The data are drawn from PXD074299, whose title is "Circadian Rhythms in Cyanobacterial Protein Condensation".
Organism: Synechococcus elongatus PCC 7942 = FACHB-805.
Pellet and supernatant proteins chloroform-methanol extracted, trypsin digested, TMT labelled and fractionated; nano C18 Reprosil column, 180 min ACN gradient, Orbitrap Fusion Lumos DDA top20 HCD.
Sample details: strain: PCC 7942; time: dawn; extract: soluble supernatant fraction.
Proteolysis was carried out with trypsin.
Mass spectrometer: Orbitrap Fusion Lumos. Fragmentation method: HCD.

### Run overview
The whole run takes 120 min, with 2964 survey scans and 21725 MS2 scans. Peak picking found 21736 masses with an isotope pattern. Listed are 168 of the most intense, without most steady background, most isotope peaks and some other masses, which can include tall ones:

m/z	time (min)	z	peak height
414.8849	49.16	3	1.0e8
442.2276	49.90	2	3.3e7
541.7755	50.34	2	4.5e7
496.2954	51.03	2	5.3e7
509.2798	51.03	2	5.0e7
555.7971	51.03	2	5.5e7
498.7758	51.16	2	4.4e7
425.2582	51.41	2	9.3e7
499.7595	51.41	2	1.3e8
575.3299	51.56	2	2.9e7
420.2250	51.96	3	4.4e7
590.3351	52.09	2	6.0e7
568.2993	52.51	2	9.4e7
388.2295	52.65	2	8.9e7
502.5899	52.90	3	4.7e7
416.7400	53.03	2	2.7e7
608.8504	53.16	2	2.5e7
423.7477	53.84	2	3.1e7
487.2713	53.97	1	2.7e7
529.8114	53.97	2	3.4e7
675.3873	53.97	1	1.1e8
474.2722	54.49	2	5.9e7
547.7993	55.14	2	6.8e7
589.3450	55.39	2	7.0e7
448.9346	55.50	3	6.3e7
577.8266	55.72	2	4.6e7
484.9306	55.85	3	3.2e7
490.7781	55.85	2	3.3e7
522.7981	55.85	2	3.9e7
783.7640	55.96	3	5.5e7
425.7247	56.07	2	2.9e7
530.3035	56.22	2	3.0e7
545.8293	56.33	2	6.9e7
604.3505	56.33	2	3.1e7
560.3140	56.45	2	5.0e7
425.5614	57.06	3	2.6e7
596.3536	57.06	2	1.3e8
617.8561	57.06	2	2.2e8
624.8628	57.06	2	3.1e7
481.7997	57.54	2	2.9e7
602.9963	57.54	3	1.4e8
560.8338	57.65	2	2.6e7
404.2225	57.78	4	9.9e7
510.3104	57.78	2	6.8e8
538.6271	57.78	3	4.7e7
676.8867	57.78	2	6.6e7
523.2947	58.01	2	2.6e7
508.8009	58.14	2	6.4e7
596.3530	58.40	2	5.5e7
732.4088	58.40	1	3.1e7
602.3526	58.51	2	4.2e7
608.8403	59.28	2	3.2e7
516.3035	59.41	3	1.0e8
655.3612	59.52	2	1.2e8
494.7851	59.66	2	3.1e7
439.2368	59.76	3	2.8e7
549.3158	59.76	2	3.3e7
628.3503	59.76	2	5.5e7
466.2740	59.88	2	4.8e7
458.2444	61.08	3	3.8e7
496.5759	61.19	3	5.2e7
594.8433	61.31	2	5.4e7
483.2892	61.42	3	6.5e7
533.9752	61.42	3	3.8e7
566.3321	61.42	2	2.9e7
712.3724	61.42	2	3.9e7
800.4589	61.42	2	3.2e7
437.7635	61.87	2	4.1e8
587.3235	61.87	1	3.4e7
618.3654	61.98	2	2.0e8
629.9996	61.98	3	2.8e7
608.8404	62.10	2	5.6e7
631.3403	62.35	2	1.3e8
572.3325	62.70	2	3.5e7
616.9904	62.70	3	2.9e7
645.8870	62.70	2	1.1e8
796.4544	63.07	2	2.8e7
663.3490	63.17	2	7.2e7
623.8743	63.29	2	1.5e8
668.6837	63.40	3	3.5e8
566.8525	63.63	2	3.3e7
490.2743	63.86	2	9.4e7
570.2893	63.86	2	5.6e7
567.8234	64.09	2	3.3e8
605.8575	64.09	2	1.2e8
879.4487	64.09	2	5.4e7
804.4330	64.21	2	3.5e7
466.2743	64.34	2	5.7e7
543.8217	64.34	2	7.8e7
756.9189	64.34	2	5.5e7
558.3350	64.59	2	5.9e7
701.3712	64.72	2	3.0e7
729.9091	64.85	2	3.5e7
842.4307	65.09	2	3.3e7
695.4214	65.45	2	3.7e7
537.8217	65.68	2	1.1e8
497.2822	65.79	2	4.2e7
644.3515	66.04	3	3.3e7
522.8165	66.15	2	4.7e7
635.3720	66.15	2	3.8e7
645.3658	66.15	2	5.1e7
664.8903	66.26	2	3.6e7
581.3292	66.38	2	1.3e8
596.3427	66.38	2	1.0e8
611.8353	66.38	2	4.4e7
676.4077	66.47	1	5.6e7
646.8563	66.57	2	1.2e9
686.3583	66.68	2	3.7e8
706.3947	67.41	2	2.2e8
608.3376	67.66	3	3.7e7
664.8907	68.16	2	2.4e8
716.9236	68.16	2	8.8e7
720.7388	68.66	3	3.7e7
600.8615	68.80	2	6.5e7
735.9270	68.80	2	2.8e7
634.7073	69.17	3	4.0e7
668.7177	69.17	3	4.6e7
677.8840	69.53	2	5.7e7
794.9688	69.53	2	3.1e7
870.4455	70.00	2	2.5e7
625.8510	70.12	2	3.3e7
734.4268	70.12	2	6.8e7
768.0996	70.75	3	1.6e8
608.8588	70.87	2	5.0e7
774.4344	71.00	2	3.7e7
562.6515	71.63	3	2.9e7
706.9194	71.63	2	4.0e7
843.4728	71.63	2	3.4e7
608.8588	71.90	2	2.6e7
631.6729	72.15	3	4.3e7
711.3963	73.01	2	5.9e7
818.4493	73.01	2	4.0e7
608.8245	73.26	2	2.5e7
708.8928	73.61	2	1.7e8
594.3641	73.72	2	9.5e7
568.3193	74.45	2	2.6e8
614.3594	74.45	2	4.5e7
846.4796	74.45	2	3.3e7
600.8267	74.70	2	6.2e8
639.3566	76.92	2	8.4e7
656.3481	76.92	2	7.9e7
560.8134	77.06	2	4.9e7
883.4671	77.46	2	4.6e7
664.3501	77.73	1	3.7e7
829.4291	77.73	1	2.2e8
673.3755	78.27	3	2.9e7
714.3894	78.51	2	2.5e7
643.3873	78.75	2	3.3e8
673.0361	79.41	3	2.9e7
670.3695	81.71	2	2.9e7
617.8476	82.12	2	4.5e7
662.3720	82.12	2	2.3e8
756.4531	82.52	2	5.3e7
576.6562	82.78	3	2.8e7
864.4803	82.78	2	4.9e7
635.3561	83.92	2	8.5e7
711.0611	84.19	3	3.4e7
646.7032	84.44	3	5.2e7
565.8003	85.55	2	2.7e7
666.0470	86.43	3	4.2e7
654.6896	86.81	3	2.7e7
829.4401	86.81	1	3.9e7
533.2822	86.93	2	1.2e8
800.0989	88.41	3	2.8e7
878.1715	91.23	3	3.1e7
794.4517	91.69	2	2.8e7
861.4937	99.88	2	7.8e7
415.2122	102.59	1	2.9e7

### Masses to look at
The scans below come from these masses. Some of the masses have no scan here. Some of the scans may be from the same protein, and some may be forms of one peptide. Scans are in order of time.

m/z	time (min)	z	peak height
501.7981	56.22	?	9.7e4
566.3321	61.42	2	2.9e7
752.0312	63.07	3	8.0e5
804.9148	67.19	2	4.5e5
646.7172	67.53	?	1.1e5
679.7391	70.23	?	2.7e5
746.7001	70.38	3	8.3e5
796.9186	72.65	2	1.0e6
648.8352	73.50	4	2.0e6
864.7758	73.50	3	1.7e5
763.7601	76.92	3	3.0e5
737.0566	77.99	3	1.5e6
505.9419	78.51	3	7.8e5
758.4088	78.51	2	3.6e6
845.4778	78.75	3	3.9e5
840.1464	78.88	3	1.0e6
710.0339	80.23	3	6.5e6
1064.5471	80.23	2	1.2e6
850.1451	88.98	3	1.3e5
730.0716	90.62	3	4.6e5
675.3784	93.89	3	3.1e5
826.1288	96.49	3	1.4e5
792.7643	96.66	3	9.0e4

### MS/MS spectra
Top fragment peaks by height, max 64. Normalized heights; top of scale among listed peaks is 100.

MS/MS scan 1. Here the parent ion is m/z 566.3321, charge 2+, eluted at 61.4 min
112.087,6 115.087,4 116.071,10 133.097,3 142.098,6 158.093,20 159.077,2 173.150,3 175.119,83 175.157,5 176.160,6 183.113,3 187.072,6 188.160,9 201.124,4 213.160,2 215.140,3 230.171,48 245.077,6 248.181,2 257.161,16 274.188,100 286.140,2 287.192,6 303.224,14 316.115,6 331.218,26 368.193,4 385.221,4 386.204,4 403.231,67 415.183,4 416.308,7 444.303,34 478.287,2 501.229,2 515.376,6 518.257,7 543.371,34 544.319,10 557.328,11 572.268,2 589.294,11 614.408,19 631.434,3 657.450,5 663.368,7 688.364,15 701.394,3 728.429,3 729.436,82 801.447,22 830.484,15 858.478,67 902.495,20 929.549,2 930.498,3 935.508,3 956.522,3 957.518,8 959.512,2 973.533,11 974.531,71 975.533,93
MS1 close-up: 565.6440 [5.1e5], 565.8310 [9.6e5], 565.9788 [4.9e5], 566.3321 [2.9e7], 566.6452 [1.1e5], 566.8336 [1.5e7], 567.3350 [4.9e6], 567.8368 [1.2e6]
Fragment matches:
y1 175.119
y2 274.188
y3 403.231
y4 518.257
y5 589.294
y6 688.364
y7 801.447
b1 331.218
b2 444.303
b3 543.371
b4 614.408
b5 729.436
b6 858.478
y1-NH3 158.093
y2-NH3 257.161
y3-H2O 385.221
y3-NH3 386.204
y4-NH3 501.229
y5-NH3 572.268
a1 303.224
a2 416.308
a3 515.376
a6 830.484
parent-H2O^2+ 557.328
internal AD-CO 159.077
internal AD 187.072
internal LV 213.160
internal DE 245.077
internal VAD 286.140
internal ADE 316.115
internal VADE 415.183
Imm-R-NH3 112.087
cleaved tag 230.171
Proposed peptide: [+229.1629]-TLVADEVR
Confidence: 99%
Source protein: Transcriptional regulator, XRE family (Synpcc7942_0077, Q31S60)

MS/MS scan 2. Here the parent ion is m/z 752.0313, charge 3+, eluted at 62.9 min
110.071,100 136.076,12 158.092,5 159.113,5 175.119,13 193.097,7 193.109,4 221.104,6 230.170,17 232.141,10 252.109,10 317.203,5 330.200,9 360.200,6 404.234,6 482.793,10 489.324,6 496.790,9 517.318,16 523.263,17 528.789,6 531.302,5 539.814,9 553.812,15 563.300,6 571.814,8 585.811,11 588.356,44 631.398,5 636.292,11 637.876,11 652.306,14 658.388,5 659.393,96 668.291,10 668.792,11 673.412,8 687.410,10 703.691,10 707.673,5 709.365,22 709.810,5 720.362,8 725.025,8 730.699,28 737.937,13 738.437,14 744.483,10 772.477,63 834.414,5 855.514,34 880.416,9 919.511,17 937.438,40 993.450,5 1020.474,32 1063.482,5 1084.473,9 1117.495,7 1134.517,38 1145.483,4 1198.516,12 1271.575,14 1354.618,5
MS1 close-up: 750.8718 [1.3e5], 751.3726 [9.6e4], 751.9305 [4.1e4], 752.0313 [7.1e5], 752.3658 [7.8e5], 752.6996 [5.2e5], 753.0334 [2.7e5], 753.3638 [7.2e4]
Fragment matches:
y1 175.119
y2 232.141
y3 360.200
y4 523.263
y5 652.306
y7 880.416
y8 937.438
y9 1084.473
y10 1198.516
y11^2+ 668.291
b1 317.203
b2 404.234
b3 517.318
b4 588.356
b5 659.393
b6 772.477
b7 919.511
b8^2+ 528.789
b9^2+ 585.811
y1-NH3 158.092
y9-CH4SO 1020.474
y10-CH4SO 1134.517
y11-CH4SO 1271.575
y11-CH4SO^2+ 636.292
b7-CH4SO 855.514
a3 489.324
a5 631.398
a6 744.483
parent-CH4SO^3+ 730.699
internal HN 252.109
Imm-H 110.071
Imm-Y 136.076
cleaved tag 230.170
y11^2+ isotope 668.792
Proposed peptide: [+229.1629]-SSLAALM[+15.9949]HNM[+15.9949]GEVEYQGR
Confidence: 99%
Source protein: DUF3531 domain-containing protein (Synpcc7942_0562, Q31QS5)

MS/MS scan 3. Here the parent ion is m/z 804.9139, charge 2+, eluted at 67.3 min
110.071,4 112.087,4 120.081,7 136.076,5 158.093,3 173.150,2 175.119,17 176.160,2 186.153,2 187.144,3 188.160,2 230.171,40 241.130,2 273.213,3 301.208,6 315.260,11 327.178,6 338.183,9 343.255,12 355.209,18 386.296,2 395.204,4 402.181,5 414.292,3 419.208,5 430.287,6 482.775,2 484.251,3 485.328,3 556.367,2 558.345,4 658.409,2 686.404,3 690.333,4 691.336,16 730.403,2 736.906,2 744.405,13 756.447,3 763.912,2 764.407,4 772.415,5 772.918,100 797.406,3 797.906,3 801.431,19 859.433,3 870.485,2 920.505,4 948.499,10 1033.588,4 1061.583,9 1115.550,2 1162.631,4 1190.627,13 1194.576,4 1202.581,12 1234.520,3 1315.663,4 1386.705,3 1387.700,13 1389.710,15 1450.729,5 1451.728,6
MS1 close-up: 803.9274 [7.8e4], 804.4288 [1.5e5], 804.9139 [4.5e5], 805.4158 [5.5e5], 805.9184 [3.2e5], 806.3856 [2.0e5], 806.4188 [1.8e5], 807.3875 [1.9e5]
Fragment matches:
y1 175.119
y3 419.208
b1 343.255
b2 430.287
b3 558.345
b4 686.404
b5 801.431
b6 948.499
b7 1061.583
b8 1190.627
y1-NH3 158.093
y3-CH4SO 355.209
y3-NH3 402.181
y4-CH4SO 484.251
y6-CH4SO 744.405
y7-CH4SO 859.433
y9-CH4SO 1115.550
y10-CH4SO 1202.581
a1 315.260
a4 658.409
a6 920.505
a7 1033.588
a8 1162.631
parent-CH4SO^2+ 772.918
Imm-R-NH3 112.087
Imm-F 120.081
cleaved tag 230.171
Proposed peptide: [+229.1629]-ISQQDFIEPM[+15.9949]R
Confidence: 99%
Source protein: Trk system potassium uptake protein TrkA (Synpcc7942_1265, Q31NS4)

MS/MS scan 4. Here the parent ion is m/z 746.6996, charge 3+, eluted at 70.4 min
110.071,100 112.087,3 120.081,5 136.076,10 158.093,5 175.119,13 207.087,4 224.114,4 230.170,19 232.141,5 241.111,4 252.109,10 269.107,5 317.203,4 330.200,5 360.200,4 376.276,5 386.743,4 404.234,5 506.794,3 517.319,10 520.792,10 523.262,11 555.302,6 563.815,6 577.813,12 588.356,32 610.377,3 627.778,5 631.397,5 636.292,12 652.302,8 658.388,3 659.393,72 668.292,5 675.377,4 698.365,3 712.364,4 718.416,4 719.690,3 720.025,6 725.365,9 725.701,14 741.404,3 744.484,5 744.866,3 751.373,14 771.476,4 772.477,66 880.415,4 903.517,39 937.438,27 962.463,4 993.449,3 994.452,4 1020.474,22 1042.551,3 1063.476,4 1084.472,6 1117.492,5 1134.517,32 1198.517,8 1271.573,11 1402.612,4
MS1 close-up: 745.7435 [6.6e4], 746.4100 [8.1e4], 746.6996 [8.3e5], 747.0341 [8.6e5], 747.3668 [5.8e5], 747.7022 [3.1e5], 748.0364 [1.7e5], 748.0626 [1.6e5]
Relative to scan 2, this peptide measures about 16.00 Da lighter. Recurring here: that scan's y3, y4, y5, y7, y8, y9, y10 and y11^2+. Moved by the same mass, divided by the ion's charge: that scan's b7 to 903.517, b8^2+ to 520.792, b9^2+ to 577.813.
Fragment matches:
y1 175.119
y2 232.141
y3 360.200
y4 523.262
y5 652.302
y6 751.373
y7 880.415
y8 937.438
y9 1084.472
y10 1198.517
y11^2+ 668.292
b1 317.203
b2 404.234
b3 517.319
b4 588.356
b5 659.393
b6 772.477
b7 903.517
b8^2+ 520.792
b9^2+ 577.813
y1-NH3 158.093
y9-CH4SO 1020.474
y10-CH4SO 1134.517
y11-CH4SO 1271.573
y11-CH4SO^2+ 636.292
y12-CH4SO 1402.612
a5 631.397
a6 744.484
parent-CH4SO^3+ 725.365
internal HN-CO 224.114
internal MH-CO 241.111
internal HN 252.109
internal MH 269.107
Imm-H 110.071
Imm-R-NH3 112.087
Imm-Y 136.076
cleaved tag 230.170
parent-CH4SO^3+ isotope 725.701
Proposed peptide: [+229.1629]-SSLAALMHNM[+15.9949]GEVEYQGR
Confidence: 99%
Source protein: DUF3531 domain-containing protein (Synpcc7942_0562, Q31QS5)

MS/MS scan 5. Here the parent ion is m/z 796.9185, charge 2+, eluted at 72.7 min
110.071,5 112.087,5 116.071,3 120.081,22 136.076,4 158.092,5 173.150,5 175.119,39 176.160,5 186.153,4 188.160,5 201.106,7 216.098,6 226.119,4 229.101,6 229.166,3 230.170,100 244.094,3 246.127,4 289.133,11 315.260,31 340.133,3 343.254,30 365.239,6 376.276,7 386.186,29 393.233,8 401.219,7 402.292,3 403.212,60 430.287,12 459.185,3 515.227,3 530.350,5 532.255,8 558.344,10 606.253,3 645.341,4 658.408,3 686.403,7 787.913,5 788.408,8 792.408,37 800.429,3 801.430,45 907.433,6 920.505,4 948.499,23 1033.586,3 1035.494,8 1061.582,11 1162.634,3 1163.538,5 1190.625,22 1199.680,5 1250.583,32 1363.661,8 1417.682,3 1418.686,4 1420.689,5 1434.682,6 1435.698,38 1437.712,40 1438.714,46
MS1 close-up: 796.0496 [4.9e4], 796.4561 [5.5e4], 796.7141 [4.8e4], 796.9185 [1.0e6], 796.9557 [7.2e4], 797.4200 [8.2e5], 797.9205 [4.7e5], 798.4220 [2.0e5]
Against scan 3, this peptide measures about 15.99 Da lighter. Shared peaks include scan 3's b2, b3, b4, b5, b6, b7, b8 and y1. Shifted by that mass: that scan's y3 to 403.212.
Fragment matches:
y1 175.119
y3 403.212
y4 532.255
y5 645.341
y6 792.408
y7 907.433
y8 1035.494
y10 1250.583
b1 343.254
b2 430.287
b3 558.344
b4 686.403
b5 801.430
b6 948.499
b7 1061.582
b8 1190.625
y1-NH3 158.092
y2-NH3 289.133
y3-NH3 386.186
y4-NH3 515.227
a1 315.260
a2 402.292
a3 530.350
a4 658.408
a6 920.505
a7 1033.586
a8 1162.634
parent-H2O^2+ 787.913
parent-NH3^2+ 788.408
internal PM-CO 201.106
internal SQ 216.098
internal PM 229.101
internal QD 244.094
internal SQQD 459.185
Imm-R-NH3 112.087
Imm-F 120.081
cleaved tag 230.170
Proposed peptide: [+229.1629]-ISQQDFIEPMR
Confidence: 99%
Source protein: Trk system potassium uptake protein TrkA (Synpcc7942_1265, Q31NS4)

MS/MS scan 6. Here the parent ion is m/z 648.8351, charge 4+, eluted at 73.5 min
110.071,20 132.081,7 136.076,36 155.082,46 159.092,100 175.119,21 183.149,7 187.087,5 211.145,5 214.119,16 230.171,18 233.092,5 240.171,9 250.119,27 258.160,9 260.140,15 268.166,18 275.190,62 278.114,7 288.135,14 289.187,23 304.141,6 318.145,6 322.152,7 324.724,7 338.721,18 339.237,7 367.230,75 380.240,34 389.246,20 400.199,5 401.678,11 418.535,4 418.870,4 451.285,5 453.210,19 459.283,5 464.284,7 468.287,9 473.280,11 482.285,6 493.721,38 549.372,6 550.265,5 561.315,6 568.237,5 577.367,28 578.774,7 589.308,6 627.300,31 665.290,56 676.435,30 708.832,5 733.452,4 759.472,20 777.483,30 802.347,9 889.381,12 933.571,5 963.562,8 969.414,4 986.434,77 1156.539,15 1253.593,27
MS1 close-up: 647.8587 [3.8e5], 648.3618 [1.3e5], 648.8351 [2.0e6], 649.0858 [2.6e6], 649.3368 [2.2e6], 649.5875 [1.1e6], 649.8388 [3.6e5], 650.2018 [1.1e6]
Fragment matches:
y1 175.119
y3 453.210
y4 568.237
y5 665.290
y6 802.347
y6^2+ 401.678
y7 889.381
y8 986.434
y8^2+ 493.721
y9^2+ 550.265
y10 1156.539
y10^2+ 578.774
y11 1253.593
y11^2+ 627.300
y11^3+ 418.535
y12^2+ 708.832
b1 367.230
b2 464.284
b3 577.367
b3^2+ 289.187
b4 676.435
b4^2+ 338.721
b5 777.483
b5^2+ 389.246
b6 963.562
b6^2+ 482.285
y8-NH3 969.414
b5-H2O 759.472
b5-H2O^2+ 380.240
b6-H2O^2+ 473.280
a1 339.237
a3 549.372
internal PG 155.082
internal PL-CO 183.149
internal PL 211.145
internal VN 214.119
internal NY-CO 250.119
internal TW-CO 260.140
internal PGL 268.166
internal NY 278.114
internal TW 288.135
internal PSH-H2O 304.141
internal YPG 318.145
internal PSH 322.152
internal WVN 400.199
internal PGLPSH 589.308
Imm-H 110.071
Imm-Y 136.076
Imm-W 159.092
cleaved tag 230.171
y11^3+ isotope 418.870
Proposed peptide: [+229.1629]-HPLVTWVNYPGLPSHPDYDR
Confidence: 99%
Source protein: O-acetylhomoserine/O-acetylserine sulfhydrylase (Synpcc7942_0370, Q31RB7)

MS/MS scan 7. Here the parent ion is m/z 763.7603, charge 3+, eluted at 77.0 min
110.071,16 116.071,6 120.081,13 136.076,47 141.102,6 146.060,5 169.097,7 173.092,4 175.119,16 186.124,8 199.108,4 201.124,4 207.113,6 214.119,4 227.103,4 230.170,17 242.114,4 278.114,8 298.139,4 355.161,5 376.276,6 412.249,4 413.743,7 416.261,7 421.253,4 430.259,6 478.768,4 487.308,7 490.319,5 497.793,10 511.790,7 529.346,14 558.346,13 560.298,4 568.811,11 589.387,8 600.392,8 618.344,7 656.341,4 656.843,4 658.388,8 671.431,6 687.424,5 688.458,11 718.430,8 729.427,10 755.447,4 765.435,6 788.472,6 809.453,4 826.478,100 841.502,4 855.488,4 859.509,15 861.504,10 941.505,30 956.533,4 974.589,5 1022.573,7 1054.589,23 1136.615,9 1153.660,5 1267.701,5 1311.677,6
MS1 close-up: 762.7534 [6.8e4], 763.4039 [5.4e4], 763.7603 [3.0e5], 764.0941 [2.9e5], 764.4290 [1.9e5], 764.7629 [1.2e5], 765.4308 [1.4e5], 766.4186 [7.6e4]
Fragment matches:
y1 175.119
y5 529.346
y6 658.388
y7 729.427
y8 826.478
y8^2+ 413.743
y9 941.505
y10 1054.589
y11 1153.660
y12 1267.701
b2 487.308
b3 600.392
b4 687.424
b5 788.472
b6 859.509
b6^2+ 430.259
b7 1022.573
b7^2+ 511.790
b8 1136.615
b8^2+ 568.811
b9^2+ 618.344
y8-NH3 809.453
b6-H2O 841.502
b6-H2O^2+ 421.253
b8-NH3^2+ 560.298
internal PA-CO 141.102
internal PA 169.097
internal TA 173.092
internal NV-CO 186.124
internal IS 201.124
internal NV 214.119
internal YN 278.114
internal PAE 298.139
internal PAEG 355.161
Imm-Y 136.076
cleaved tag 230.170
Proposed peptide: K[+229.1629]EISTAYNVLDPAEGIALR
Confidence: 95%
Source protein: thioredoxin-dependent peroxiredoxin (tpxA, Q7X4K8)

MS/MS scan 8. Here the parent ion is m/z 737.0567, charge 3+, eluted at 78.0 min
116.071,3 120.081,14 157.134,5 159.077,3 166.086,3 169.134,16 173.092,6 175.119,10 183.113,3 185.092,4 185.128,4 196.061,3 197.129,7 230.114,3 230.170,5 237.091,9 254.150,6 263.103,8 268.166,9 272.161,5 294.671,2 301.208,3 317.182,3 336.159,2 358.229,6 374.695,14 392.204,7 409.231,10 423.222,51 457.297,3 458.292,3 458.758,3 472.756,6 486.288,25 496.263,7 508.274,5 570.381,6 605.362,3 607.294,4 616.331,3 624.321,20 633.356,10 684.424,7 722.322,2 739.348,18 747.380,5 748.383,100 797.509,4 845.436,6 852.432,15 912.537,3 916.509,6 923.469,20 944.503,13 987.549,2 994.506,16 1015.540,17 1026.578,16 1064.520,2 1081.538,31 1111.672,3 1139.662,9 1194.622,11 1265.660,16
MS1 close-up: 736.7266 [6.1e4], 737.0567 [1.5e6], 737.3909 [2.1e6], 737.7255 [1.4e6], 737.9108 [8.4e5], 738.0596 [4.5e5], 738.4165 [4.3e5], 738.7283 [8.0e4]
Fragment matches:
y1 175.119
y3 409.231
y4 496.263
y5 624.321
y6 739.348
y7 852.432
y8 923.469
y9 994.506
y10 1081.538
y11 1194.622
y12 1265.660
b1 301.208
b2 358.229
b3 486.288
b4 633.356
b5 748.383
b6 845.436
b7 944.503
b8 1015.540
y3-NH3 392.204
y5-NH3 607.294
y6-NH3 722.322
y10-NH3 1064.520
b4-NH3 616.331
a3 458.292
a4 605.362
a7 916.509
a8 987.549
internal AL-CO 157.134
internal SA 159.077
internal PV-CO 169.134
internal SP 185.092
internal AL 185.128
internal PV 197.129
internal SAA 230.114
internal ALS-H2O 254.150
internal FD 263.103
internal PVA 268.166
internal ALS 272.161
Imm-F 120.081
cleaved tag 230.170
Proposed peptide: [+229.1629]-AGQFDPVALSAALDQSPHR
Confidence: 99%
Source protein: NADP-dependent oxidoreductase domain-containing protein (Synpcc7942_1747, Q31ME2)

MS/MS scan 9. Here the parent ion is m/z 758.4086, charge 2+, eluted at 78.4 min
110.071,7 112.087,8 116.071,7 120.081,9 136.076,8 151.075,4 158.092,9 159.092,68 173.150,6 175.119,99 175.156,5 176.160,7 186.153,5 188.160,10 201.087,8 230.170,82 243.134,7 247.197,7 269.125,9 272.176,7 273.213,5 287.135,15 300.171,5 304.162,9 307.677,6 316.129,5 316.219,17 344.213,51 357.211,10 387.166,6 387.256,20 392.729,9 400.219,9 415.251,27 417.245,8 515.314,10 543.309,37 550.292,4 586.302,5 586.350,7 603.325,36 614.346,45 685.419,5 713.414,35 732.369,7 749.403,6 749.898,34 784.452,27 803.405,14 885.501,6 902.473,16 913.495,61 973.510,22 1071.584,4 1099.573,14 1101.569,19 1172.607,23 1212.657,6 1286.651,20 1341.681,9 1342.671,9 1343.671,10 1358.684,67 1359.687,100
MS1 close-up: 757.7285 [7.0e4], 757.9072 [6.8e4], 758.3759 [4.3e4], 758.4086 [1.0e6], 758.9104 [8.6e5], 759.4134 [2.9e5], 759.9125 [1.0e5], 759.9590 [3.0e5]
Fragment matches:
y1 175.119
y2 304.162
y3 417.245
y4 603.325
y5 732.369
y6 803.405
y7 902.473
y8 973.510
y9 1101.569
y10 1172.607
b1 344.213
b2 415.251
b3 543.309
b4 614.346
b5 713.414
b6 784.452
b7 913.495
b8 1099.573
b9 1212.657
y1-NH3 158.092
y2-NH3 287.135
y3-NH3 400.219
y4-NH3 586.302
a1 316.219
a2 387.256
a3 515.314
a4 586.350
a5 685.419
a7 885.501
a8 1071.584
parent-H2O^2+ 749.403
parent-NH3^2+ 749.898
internal AE 201.087
internal LE 243.134
internal WL-CO 272.176
internal WL 300.171
internal EW 316.129
internal AEW 387.166
Imm-R-NH3 112.087
Imm-W 159.092
cleaved tag 230.170
Proposed peptide: [+229.1629]-NAQAVAEWLER
Confidence: 99%
Source protein: O-acetylhomoserine/O-acetylserine sulfhydrylase (Synpcc7942_0370, Q31RB7)

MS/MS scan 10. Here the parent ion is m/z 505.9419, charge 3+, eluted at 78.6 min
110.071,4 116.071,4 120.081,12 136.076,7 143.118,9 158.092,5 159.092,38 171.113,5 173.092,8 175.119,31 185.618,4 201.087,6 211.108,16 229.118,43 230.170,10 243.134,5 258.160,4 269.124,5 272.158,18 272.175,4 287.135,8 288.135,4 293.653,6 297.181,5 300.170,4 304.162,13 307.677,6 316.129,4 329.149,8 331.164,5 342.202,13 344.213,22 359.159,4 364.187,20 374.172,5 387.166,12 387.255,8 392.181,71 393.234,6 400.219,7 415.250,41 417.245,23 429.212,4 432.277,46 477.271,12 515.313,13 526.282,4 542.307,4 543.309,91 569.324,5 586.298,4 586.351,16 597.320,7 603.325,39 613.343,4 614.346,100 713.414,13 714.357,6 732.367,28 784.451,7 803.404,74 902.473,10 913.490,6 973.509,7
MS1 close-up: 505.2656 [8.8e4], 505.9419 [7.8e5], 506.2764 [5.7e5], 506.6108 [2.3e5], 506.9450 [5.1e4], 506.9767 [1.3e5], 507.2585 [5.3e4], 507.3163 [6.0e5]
Same neutral mass as scan 9, in a different charge state and at about the same time. Recurring here: that scan's y1, y2, y3, y4, y5, y6, y7 and y8.
Fragment matches:
y1 175.119
y2 304.162
y3 417.245
y4 603.325
y5 732.367
y6 803.404
y7 902.473
y8 973.509
b1 344.213
b2 415.250
b3 543.309
b4 614.346
b5 713.414
b6 784.451
b7 913.490
y1-NH3 158.092
y2-NH3 287.135
y3-NH3 400.219
y4-NH3 586.298
y4-NH3^2+ 293.653
y5-H2O 714.357
b3-NH3 526.282
b4-NH3 597.320
a2 387.255
a3 515.313
a4 586.351
internal AV-CO 143.118
internal AV 171.113
internal AE-CO 173.092
internal AE 201.087
internal LE 243.134
internal WL-CO 272.175
internal EW-CO 288.135
internal WL 300.170
internal EW 316.129
internal AEW 387.166
internal EWL 429.212
Imm-W 159.092
cleaved tag 230.170
Proposed peptide: [+229.1629]-NAQAVAEWLER
Confidence: 99%
Source protein: O-acetylhomoserine/O-acetylserine sulfhydrylase (Synpcc7942_0370, Q31RB7)

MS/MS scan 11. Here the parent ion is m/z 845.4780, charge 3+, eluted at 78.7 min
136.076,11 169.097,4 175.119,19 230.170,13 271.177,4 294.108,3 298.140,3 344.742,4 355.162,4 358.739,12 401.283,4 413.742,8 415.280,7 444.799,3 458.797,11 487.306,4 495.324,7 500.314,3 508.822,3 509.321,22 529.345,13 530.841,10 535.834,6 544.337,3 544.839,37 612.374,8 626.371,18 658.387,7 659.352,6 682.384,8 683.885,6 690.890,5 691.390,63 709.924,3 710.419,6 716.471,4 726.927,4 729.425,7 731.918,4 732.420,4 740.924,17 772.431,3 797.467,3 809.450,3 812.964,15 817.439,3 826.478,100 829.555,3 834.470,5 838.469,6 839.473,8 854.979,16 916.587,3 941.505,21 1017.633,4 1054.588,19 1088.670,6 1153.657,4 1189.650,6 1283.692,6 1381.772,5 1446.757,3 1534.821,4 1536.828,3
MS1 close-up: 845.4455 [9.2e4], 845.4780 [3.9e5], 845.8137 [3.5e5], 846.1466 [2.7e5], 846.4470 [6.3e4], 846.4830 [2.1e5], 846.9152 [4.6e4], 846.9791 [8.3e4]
Fragment matches: -
Proposed peptide: unidentified

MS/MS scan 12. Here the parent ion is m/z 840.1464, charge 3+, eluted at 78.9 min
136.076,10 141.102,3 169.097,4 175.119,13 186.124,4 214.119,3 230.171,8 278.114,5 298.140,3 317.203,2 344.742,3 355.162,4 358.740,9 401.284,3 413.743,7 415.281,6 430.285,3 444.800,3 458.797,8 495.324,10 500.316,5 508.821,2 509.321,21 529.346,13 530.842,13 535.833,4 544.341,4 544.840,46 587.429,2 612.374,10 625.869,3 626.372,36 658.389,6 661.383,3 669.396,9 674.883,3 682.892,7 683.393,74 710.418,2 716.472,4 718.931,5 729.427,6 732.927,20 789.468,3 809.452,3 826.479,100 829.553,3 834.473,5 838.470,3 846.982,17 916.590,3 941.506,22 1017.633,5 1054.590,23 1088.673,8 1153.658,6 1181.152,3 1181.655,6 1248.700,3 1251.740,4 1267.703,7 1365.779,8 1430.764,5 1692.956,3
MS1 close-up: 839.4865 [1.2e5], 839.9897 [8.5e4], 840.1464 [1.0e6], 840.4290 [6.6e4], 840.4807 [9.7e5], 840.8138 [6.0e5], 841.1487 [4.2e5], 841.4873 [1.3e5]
Against scan 7, the neutral mass is about 229.16 Da heavier. Recurring here: that scan's y6, y7, y8, y8^2+, y9, y10, y11 and y12. Moved by the same mass: that scan's b2 to 716.472, b3 to 829.553, b4 to 916.590, b5 to 1017.633, b6 to 1088.673.
Fragment matches:
y1 175.119
y5 529.346
y6 658.389
y7 729.427
y8 826.479
y8^2+ 413.743
y9 941.506
y10 1054.590
y11 1153.658
y12 1267.703
y13 1430.764
b1 587.429
b2 716.472
b2^2+ 358.740
b3 829.553
b3^2+ 415.281
b4 916.590
b4^2+ 458.797
b5 1017.633
b5^2+ 509.321
b6 1088.673
b6^2+ 544.840
b7 1251.740
b7^2+ 626.372
b8 1365.779
b8^2+ 683.393
b9^2+ 732.927
b10^2+ 789.468
b11 1692.956
b11^2+ 846.982
y8-NH3 809.452
b5-H2O^2+ 500.316
b6-H2O^2+ 535.833
b8-NH3^2+ 674.883
b11-NH3^2+ 838.470
parent-NH3^3+ 834.473
internal PA-CO 141.102
internal PA 169.097
internal NV-CO 186.124
internal NV 214.119
internal YN 278.114
internal PAE 298.140
internal PAEG 355.162
Imm-Y 136.076
cleaved tag 230.171
Proposed peptide: [+229.1629]-K[+229.1629]EISTAYNVLDPAEGIALR
Confidence: 99%
Source protein: thioredoxin-dependent peroxiredoxin (tpxA, Q7X4K8)

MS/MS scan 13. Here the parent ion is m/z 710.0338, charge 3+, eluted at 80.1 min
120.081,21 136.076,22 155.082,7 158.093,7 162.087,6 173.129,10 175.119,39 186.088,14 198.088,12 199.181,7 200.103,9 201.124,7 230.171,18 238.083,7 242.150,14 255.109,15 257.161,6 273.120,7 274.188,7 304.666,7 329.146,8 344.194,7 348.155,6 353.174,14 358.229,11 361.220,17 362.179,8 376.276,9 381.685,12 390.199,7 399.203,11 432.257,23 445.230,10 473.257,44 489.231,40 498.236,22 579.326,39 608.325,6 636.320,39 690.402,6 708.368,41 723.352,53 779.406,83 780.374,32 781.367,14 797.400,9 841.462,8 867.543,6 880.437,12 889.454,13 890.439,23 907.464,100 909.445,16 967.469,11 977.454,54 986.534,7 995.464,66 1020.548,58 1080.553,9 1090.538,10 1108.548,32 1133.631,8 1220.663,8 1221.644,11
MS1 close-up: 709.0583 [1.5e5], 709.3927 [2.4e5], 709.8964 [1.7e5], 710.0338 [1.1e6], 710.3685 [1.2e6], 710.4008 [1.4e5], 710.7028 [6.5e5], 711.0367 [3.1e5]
Fragment matches:
y1 175.119
y2 274.188
y3 361.220
y4 432.257
y5 579.326
y6 708.368
y7 779.406
y8 907.464
y9 1020.548
y10 1133.631
y11 1220.663
b1 358.229
b2 473.257
b3 636.320
b4 723.352
b5 780.374
b7 995.464
b8 1108.548
b9 1221.644
y1-NH3 158.093
y2-NH3 257.161
y3-NH3 344.194
y8-H2O 889.454
y8-H2O^2+ 445.230
b7-H2O 977.454
b8-H2O 1090.538
a3 608.325
a7 967.469
a8 1080.553
internal SL-CO 173.129
internal GQ 186.088
internal QA 200.103
internal SL 201.124
internal IQ 242.150
internal SGQ-H2O 255.109
internal SGQ 273.120
internal QAE 329.146
internal AEF 348.155
Imm-F 120.081
Imm-Y 136.076
cleaved tag 230.171
b5 isotope 781.367
Proposed peptide: [+229.1629]-QDYSGQSLIQAEFASVR
Confidence: 99%
Source protein: Uncharacterized protein SEM0007 (SEM0007, Q8GJN2)

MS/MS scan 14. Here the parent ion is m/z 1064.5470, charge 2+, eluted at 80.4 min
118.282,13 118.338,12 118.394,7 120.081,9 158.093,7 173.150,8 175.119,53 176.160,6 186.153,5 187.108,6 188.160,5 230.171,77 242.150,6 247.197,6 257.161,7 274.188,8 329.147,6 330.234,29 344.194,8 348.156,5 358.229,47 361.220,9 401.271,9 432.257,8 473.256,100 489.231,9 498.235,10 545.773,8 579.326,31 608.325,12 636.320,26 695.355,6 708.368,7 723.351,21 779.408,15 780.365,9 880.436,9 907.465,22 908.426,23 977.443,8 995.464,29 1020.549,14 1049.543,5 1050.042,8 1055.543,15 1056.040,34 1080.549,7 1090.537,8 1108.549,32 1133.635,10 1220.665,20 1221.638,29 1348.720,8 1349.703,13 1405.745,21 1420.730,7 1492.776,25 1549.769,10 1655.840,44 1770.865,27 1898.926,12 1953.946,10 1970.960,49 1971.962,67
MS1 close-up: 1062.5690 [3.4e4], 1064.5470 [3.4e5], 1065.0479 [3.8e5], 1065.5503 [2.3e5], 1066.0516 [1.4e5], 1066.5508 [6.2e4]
The same neutral mass as scan 13, in a different charge state and at about the same time. Shared peaks include that scan's y4, y5, y6, y7, y8, y9, y10 and y11.
Fragment matches:
y1 175.119
y2 274.188
y3 361.220
y4 432.257
y5 579.326
y6 708.368
y7 779.408
y8 907.465
y9 1020.549
y10 1133.635
y11 1220.665
y12 1348.720
y13 1405.745
y14 1492.776
y15 1655.840
y16 1770.865
b1 358.229
b2 473.256
b3 636.320
b4 723.351
b6 908.426
b7 995.464
b8 1108.549
b9 1221.638
b10 1349.703
b11 1420.730
b12 1549.769
y1-NH3 158.093
y2-NH3 257.161
y3-NH3 344.194
b8-H2O 1090.537
a1 330.234
a3 608.325
a4 695.355
a6 880.436
a8 1080.549
parent-H2O^2+ 1055.543
parent-NH3^2+ 1056.040
internal SV 187.108
internal IQ 242.150
internal QAE 329.147
internal AEF 348.156
Imm-F 120.081
cleaved tag 230.171
Proposed peptide: [+229.1629]-QDYSGQSLIQAEFASVR
Confidence: 99%
Source protein: Uncharacterized protein SEM0007 (SEM0007, Q8GJN2)

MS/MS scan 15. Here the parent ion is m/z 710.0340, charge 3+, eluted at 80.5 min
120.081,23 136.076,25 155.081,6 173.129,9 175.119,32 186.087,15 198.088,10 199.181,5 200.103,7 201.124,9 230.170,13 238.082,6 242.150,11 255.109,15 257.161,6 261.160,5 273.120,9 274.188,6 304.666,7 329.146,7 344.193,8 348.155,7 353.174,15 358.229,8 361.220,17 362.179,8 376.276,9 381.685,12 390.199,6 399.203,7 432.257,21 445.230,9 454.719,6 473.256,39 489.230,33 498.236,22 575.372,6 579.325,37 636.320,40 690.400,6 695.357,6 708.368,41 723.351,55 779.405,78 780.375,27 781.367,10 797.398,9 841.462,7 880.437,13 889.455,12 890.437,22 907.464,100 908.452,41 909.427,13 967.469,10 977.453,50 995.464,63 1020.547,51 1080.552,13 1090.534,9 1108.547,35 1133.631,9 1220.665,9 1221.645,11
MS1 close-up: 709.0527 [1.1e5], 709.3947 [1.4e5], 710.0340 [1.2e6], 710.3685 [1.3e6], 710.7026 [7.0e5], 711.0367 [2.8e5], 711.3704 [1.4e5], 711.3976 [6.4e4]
Same precursor as scan 13 and at about the same time. The peaks in common include scan 13's y4, y5, y6, y7, y8, y9, y10 and y11.
Fragment matches:
y1 175.119
y2 274.188
y3 361.220
y4 432.257
y5 579.325
y6 708.368
y7 779.405
y8 907.464
y9 1020.547
y10 1133.631
y11 1220.665
b1 358.229
b2 473.256
b3 636.320
b4 723.351
b5 780.375
b7 995.464
b8 1108.547
y2-NH3 257.161
y3-NH3 344.193
y8-H2O 889.455
y8-H2O^2+ 445.230
b7-H2O 977.453
b8-H2O 1090.534
a4 695.357
a7 967.469
a8 1080.552
internal SL-CO 173.129
internal GQ 186.087
internal QA 200.103
internal SL 201.124
internal IQ 242.150
internal SGQ-H2O 255.109
internal SGQ 273.120
internal QAE 329.146
internal AEF 348.155
Imm-F 120.081
Imm-Y 136.076
cleaved tag 230.170
b5 isotope 781.367
y8 isotope 908.452
Proposed peptide: [+229.1629]-QDYSGQSLIQAEFASVR
Confidence: 99%
Source protein: Uncharacterized protein SEM0007 (SEM0007, Q8GJN2)

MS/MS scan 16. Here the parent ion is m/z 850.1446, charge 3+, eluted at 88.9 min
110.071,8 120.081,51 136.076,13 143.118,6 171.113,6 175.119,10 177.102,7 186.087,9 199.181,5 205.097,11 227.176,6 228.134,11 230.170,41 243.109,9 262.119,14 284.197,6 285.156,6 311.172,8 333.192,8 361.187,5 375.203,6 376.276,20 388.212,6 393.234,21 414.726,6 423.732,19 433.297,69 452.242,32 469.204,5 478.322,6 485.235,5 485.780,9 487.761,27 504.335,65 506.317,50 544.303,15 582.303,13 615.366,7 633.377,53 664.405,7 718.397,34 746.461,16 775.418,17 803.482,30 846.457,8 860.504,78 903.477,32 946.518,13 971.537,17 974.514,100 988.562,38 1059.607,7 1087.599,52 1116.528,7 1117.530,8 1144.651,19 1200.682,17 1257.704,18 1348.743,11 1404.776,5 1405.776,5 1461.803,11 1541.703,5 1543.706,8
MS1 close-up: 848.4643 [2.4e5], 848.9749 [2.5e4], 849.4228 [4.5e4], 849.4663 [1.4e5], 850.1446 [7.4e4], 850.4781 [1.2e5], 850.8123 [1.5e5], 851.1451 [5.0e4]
Fragment matches:
y1 376.276
y2 433.297
y3 504.335
y4 633.377
y5 746.461
y6 803.482
y7 860.504
y8 988.562
y10 1144.651
y12 1348.743
b1 393.234
b2 506.317
b4 718.397
b5 775.418
b6 846.457
b7 903.477
b8 974.514
b9 1087.599
b10 1200.682
b11 1257.704
b12 1404.776
b13 1461.803
y4-H2O 615.366
y8-NH3 971.537
y8-H2O^2+ 485.780
a2 478.322
a8 946.518
a9 1059.607
internal LG-CO 143.118
internal LG 171.113
internal GF-CO 177.102
internal QG 186.087
internal IL-CO 199.181
internal GF 205.097
internal IL 227.176
internal VQ 228.134
internal QGG 243.109
internal GFG 262.119
internal ILG 284.197
internal GVQ 285.156
internal GFGV 361.187
internal LGFG 375.203
internal PN[+0.9840]GAGA 469.204
Imm-F 120.081
Imm-Y 136.076
cleaved tag 230.170
b12 isotope 1405.776
Proposed peptide: [+229.1629]-YLPN[+0.9840]GAGAILGFGVQGGLEAGK[+229.1629]
Confidence: 95%
Source protein: O-acetylhomoserine/O-acetylserine sulfhydrylase (Synpcc7942_0370, Q31RB7)

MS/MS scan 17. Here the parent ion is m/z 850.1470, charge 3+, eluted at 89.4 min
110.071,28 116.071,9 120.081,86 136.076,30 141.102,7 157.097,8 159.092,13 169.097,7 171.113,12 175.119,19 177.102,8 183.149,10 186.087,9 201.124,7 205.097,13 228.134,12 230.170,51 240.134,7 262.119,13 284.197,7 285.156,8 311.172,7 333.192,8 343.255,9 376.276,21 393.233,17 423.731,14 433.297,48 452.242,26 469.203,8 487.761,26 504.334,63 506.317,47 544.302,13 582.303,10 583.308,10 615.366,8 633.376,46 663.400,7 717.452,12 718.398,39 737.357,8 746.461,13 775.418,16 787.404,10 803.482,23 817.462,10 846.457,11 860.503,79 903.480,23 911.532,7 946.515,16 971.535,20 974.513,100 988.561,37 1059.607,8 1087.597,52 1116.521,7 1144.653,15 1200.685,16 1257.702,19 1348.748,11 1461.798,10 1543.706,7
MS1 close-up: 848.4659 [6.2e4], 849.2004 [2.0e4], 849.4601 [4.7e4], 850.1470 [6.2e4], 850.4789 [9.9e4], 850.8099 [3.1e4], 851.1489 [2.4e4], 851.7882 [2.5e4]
Same precursor as scan 16 and at about the same time. The peaks in common include that scan's y3, y4, y5, y6, y7, y8, y10 and y12.
Fragment matches:
y1 376.276
y2 433.297
y3 504.334
y4 633.376
y5 746.461
y6 803.482
y7 860.503
y8 988.561
y10 1144.653
y12 1348.748
b1 393.233
b2 506.317
b4 718.398
b5 775.418
b6 846.457
b7 903.480
b8 974.513
b9 1087.597
b10 1200.685
b11 1257.702
b13 1461.798
y4-H2O 615.366
y8-NH3 971.535
a8 946.515
a9 1059.607
internal GV 157.097
internal LG 171.113
internal GF-CO 177.102
internal QG 186.087
internal GF 205.097
internal VQ 228.134
internal GFG 262.119
internal ILG 284.197
internal GVQ 285.156
internal PN[+0.9840]GAGA 469.203
Imm-F 120.081
Imm-Y 136.076
cleaved tag 230.170
Proposed peptide: [+229.1629]-YLPN[+0.9840]GAGAILGFGVQGGLEAGK[+229.1629]
Confidence: 98%
Source protein: O-acetylhomoserine/O-acetylserine sulfhydrylase (Synpcc7942_0370, Q31RB7)

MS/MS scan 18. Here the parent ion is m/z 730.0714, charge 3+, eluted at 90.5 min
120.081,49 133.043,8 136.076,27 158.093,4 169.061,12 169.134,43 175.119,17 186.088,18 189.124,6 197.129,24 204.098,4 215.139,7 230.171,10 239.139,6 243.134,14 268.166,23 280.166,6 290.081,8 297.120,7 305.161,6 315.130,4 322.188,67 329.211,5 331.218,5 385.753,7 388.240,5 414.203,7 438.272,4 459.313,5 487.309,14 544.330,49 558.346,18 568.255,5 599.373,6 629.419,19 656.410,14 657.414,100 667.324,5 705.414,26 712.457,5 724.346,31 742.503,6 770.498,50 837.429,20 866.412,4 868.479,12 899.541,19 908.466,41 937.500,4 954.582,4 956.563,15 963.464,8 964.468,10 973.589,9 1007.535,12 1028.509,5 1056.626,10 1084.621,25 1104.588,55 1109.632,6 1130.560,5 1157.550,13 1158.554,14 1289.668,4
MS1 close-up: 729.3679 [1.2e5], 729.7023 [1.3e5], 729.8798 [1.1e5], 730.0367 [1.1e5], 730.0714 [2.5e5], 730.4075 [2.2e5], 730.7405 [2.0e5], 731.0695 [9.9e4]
Fragment matches:
y1 175.119
y2 322.188
y4 568.255
y5 667.324
y6 724.346
y7 837.429
y8 908.466
y9 1007.535
y10 1104.588
y12 1289.668
b1 331.218
b2 388.240
b3 487.309
b4 544.330
b5 657.414
b6 770.498
b7 899.541
b8 956.563
b9 1084.621
y1-NH3 158.093
y2-NH3 305.161
a3 459.313
a5 629.419
a6 742.503
a9 1056.626
internal PV-CO 169.134
internal GQ 186.088
internal PV 197.129
internal LE-CO 215.139
internal LE 243.134
internal PVA 268.166
internal EGQ-H2O 297.120
internal EGQ 315.130
internal PVALG 438.272
Imm-F 120.081
cleaved tag 230.171
Proposed peptide: [+229.1629]-TGVGLLEGQPVALGVMDFR
Confidence: 99%
Source protein: Acetyl-coenzyme A carboxylase carboxyl transferase subunit beta (accD, Q54776)

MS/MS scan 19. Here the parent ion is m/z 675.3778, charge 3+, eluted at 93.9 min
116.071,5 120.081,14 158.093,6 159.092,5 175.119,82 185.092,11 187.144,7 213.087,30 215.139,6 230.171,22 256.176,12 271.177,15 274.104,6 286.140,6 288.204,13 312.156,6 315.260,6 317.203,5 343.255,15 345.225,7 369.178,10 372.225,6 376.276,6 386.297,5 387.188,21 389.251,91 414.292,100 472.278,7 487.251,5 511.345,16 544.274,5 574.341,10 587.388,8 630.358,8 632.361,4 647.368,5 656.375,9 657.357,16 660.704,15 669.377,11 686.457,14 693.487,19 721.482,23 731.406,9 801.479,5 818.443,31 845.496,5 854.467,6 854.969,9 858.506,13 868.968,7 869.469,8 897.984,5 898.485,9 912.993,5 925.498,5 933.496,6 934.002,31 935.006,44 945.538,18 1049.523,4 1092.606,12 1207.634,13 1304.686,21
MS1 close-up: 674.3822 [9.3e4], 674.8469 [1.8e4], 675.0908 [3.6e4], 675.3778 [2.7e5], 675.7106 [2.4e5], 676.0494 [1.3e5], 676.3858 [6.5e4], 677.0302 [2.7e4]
Fragment matches: -
Proposed peptide: no confident match
Seems to contain ions of: [+229.1629]-LAPPIPDFSGDVSLVLR [z=3] - y1 175.119, y2 288.204, b2 414.292, b3 511.345, y5 587.388, y6 686.457, b5 721.482, y7 801.479, y8 858.506, y9 945.538, y10 1092.606, y11 1207.634, y12 1304.686

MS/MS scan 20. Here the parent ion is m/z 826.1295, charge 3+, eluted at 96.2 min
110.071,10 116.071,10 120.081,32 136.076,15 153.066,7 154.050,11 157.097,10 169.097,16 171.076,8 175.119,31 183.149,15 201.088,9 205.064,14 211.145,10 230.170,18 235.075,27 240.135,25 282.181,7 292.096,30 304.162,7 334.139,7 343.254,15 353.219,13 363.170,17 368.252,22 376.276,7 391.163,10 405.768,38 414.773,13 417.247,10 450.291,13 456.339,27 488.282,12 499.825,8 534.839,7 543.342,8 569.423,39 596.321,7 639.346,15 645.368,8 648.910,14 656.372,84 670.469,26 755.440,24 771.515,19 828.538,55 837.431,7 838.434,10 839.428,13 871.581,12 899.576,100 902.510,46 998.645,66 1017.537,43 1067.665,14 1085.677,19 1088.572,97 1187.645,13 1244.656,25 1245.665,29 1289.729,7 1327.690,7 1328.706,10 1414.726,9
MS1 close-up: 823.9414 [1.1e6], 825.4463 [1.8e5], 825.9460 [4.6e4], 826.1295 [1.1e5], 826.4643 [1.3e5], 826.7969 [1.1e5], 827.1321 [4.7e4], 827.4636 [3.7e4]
Fragment matches:
y1 175.119
y2 304.162
y3 417.247
y4 488.282
y6 656.372
y7 755.440
y8 902.510
y9 1017.537
y10 1088.572
y11 1187.645
y12 1244.656
b1 343.254
b2 456.339
b3 569.423
b4 670.469
b5 771.515
b6 828.538
b7 899.576
b8 998.645
b9 1085.677
b11 1289.729
y6-NH3 639.346
y13-CH4SO 1327.690
y14-CH4SO 1414.726
b9-H2O 1067.665
a7 871.581
internal GV 157.097
internal PA 169.097
internal M[+15.9949]G 205.064
internal SM[+15.9949] 235.075
internal PAA 240.135
internal SM[+15.9949]G 292.096
internal VSM[+15.9949] 334.139
internal PAAL 353.219
internal VSM[+15.9949]G 391.163
Imm-F 120.081
cleaved tag 230.170
y12 isotope 1245.665
y13-CH4SO isotope 1328.706
Proposed peptide: [+229.1629]-LLLTTGAVSM[+15.9949]GVADFVPAALER
Confidence: 99%
Source protein: Molybdopterin molybdenumtransferase (moeA, Q56207)

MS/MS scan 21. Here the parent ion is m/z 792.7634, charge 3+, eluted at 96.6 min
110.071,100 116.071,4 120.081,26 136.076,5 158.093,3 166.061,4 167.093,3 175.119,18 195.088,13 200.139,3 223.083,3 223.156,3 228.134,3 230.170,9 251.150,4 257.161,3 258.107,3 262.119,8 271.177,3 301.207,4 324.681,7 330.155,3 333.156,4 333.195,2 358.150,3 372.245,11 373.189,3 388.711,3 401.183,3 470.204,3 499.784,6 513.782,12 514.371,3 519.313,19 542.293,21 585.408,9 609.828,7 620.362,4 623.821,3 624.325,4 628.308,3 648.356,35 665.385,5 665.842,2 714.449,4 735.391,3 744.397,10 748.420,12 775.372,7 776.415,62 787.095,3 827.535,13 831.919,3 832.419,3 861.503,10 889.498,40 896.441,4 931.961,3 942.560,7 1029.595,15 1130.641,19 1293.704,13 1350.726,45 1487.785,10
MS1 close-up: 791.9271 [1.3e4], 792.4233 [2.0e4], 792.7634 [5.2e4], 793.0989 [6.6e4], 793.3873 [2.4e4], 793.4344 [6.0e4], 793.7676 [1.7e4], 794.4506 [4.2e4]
Fragment matches:
y1 175.119
y4 514.371
y5 585.408
y6 714.449
y7 827.535
y8 942.560
y9 1029.595
y10 1130.641
y11 1293.704
y12 1350.726
y13 1487.785
y13^2+ 744.397
b1 301.207
b2 372.245
b3 519.313
b4 648.356
b5 776.415
b6 889.498
b7^2+ 513.782
b8^2+ 542.293
b9^2+ 623.821
b12^2+ 775.372
b13^2+ 831.919
b14^2+ 896.441
b15^2+ 931.961
y1-NH3 158.093
y2-NH3 271.177
y13-H2O^2+ 735.391
a4 620.362
a5 748.420
a6 861.503
parent-NH3^3+ 787.095
internal HG-CO 167.093
internal HG 195.088
internal LH-CO 223.156
internal LH 251.150
internal EQ 258.107
internal HGY 358.150
Imm-H 110.071
Imm-F 120.081
Imm-Y 136.076
cleaved tag 230.170
b9^2+ isotope 624.325
b13^2+ isotope 832.419
Proposed peptide: [+229.1629]-AAFEQLHGYTSDLEALLLR
Confidence: 99%
Source protein: tRNA (cytidine/uridine-2'-O-)-methyltransferase TrmJ (trmJ, Q31MT7)

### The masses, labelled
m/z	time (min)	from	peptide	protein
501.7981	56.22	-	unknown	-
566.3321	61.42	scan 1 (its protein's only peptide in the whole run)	[+229.1629]-TLVADEVR	Transcriptional regulator, XRE family (Q31S60) (rests on one peptide)
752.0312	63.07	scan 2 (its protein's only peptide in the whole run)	[+229.1629]-SSLAALM[+15.9949]HNM[+15.9949]GEVEYQGR	DUF3531 domain-containing protein (Q31QS5) (rests on one peptide)
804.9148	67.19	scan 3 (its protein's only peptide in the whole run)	[+229.1629]-ISQQDFIEPM[+15.9949]R	Trk system potassium uptake protein TrkA (Q31NS4) (rests on one peptide)
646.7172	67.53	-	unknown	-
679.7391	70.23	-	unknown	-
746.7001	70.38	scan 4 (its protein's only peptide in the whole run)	[+229.1629]-SSLAALMHNM[+15.9949]GEVEYQGR	DUF3531 domain-containing protein (Q31QS5) (rests on one peptide)
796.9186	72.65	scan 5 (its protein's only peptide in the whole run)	[+229.1629]-ISQQDFIEPMR	Trk system potassium uptake protein TrkA (Q31NS4) (rests on one peptide)
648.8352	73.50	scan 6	[+229.1629]-HPLVTWVNYPGLPSHPDYDR	O-acetylhomoserine/O-acetylserine sulfhydrylase (Q31RB7)
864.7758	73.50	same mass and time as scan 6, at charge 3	[+229.1629]-HPLVTWVNYPGLPSHPDYDR	O-acetylhomoserine/O-acetylserine sulfhydrylase (Q31RB7)
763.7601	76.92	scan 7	K[+229.1629]EISTAYNVLDPAEGIALR	tpxA
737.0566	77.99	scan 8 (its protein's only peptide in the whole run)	[+229.1629]-AGQFDPVALSAALDQSPHR	NADP-dependent oxidoreductase domain-containing protein (Q31ME2) (rests on one peptide)
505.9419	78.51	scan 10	[+229.1629]-NAQAVAEWLER	O-acetylhomoserine/O-acetylserine sulfhydrylase (Q31RB7)
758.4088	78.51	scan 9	[+229.1629]-NAQAVAEWLER	O-acetylhomoserine/O-acetylserine sulfhydrylase (Q31RB7)
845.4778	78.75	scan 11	unknown	-
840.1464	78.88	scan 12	[+229.1629]-K[+229.1629]EISTAYNVLDPAEGIALR	tpxA
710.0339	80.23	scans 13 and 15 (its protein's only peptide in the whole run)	[+229.1629]-QDYSGQSLIQAEFASVR	Uncharacterized protein SEM0007 (Q8GJN2) (rests on one peptide)
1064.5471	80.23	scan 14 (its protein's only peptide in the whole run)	[+229.1629]-QDYSGQSLIQAEFASVR	Uncharacterized protein SEM0007 (Q8GJN2) (rests on one peptide)
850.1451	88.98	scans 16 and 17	[+229.1629]-YLPN[+0.9840]GAGAILGFGVQGGLEAGK[+229.1629]	O-acetylhomoserine/O-acetylserine sulfhydrylase (Q31RB7)
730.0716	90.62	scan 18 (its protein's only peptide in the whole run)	[+229.1629]-TGVGLLEGQPVALGVMDFR	accD (rests on one peptide)
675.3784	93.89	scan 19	unknown	-
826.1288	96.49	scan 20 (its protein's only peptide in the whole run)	[+229.1629]-LLLTTGAVSM[+15.9949]GVADFVPAALER	moeA (rests on one peptide)
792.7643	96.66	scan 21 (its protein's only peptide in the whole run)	[+229.1629]-AAFEQLHGYTSDLEALLLR	trmJ (rests on one peptide)

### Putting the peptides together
- Scans 6, 9, 10, 16 and 17: 3 peptides of O-acetylhomoserine/O-acetylserine sulfhydrylase (Synpcc7942_0370, Q31RB7). These scans cover residues 305-335 and 339-360 of its 434 residues.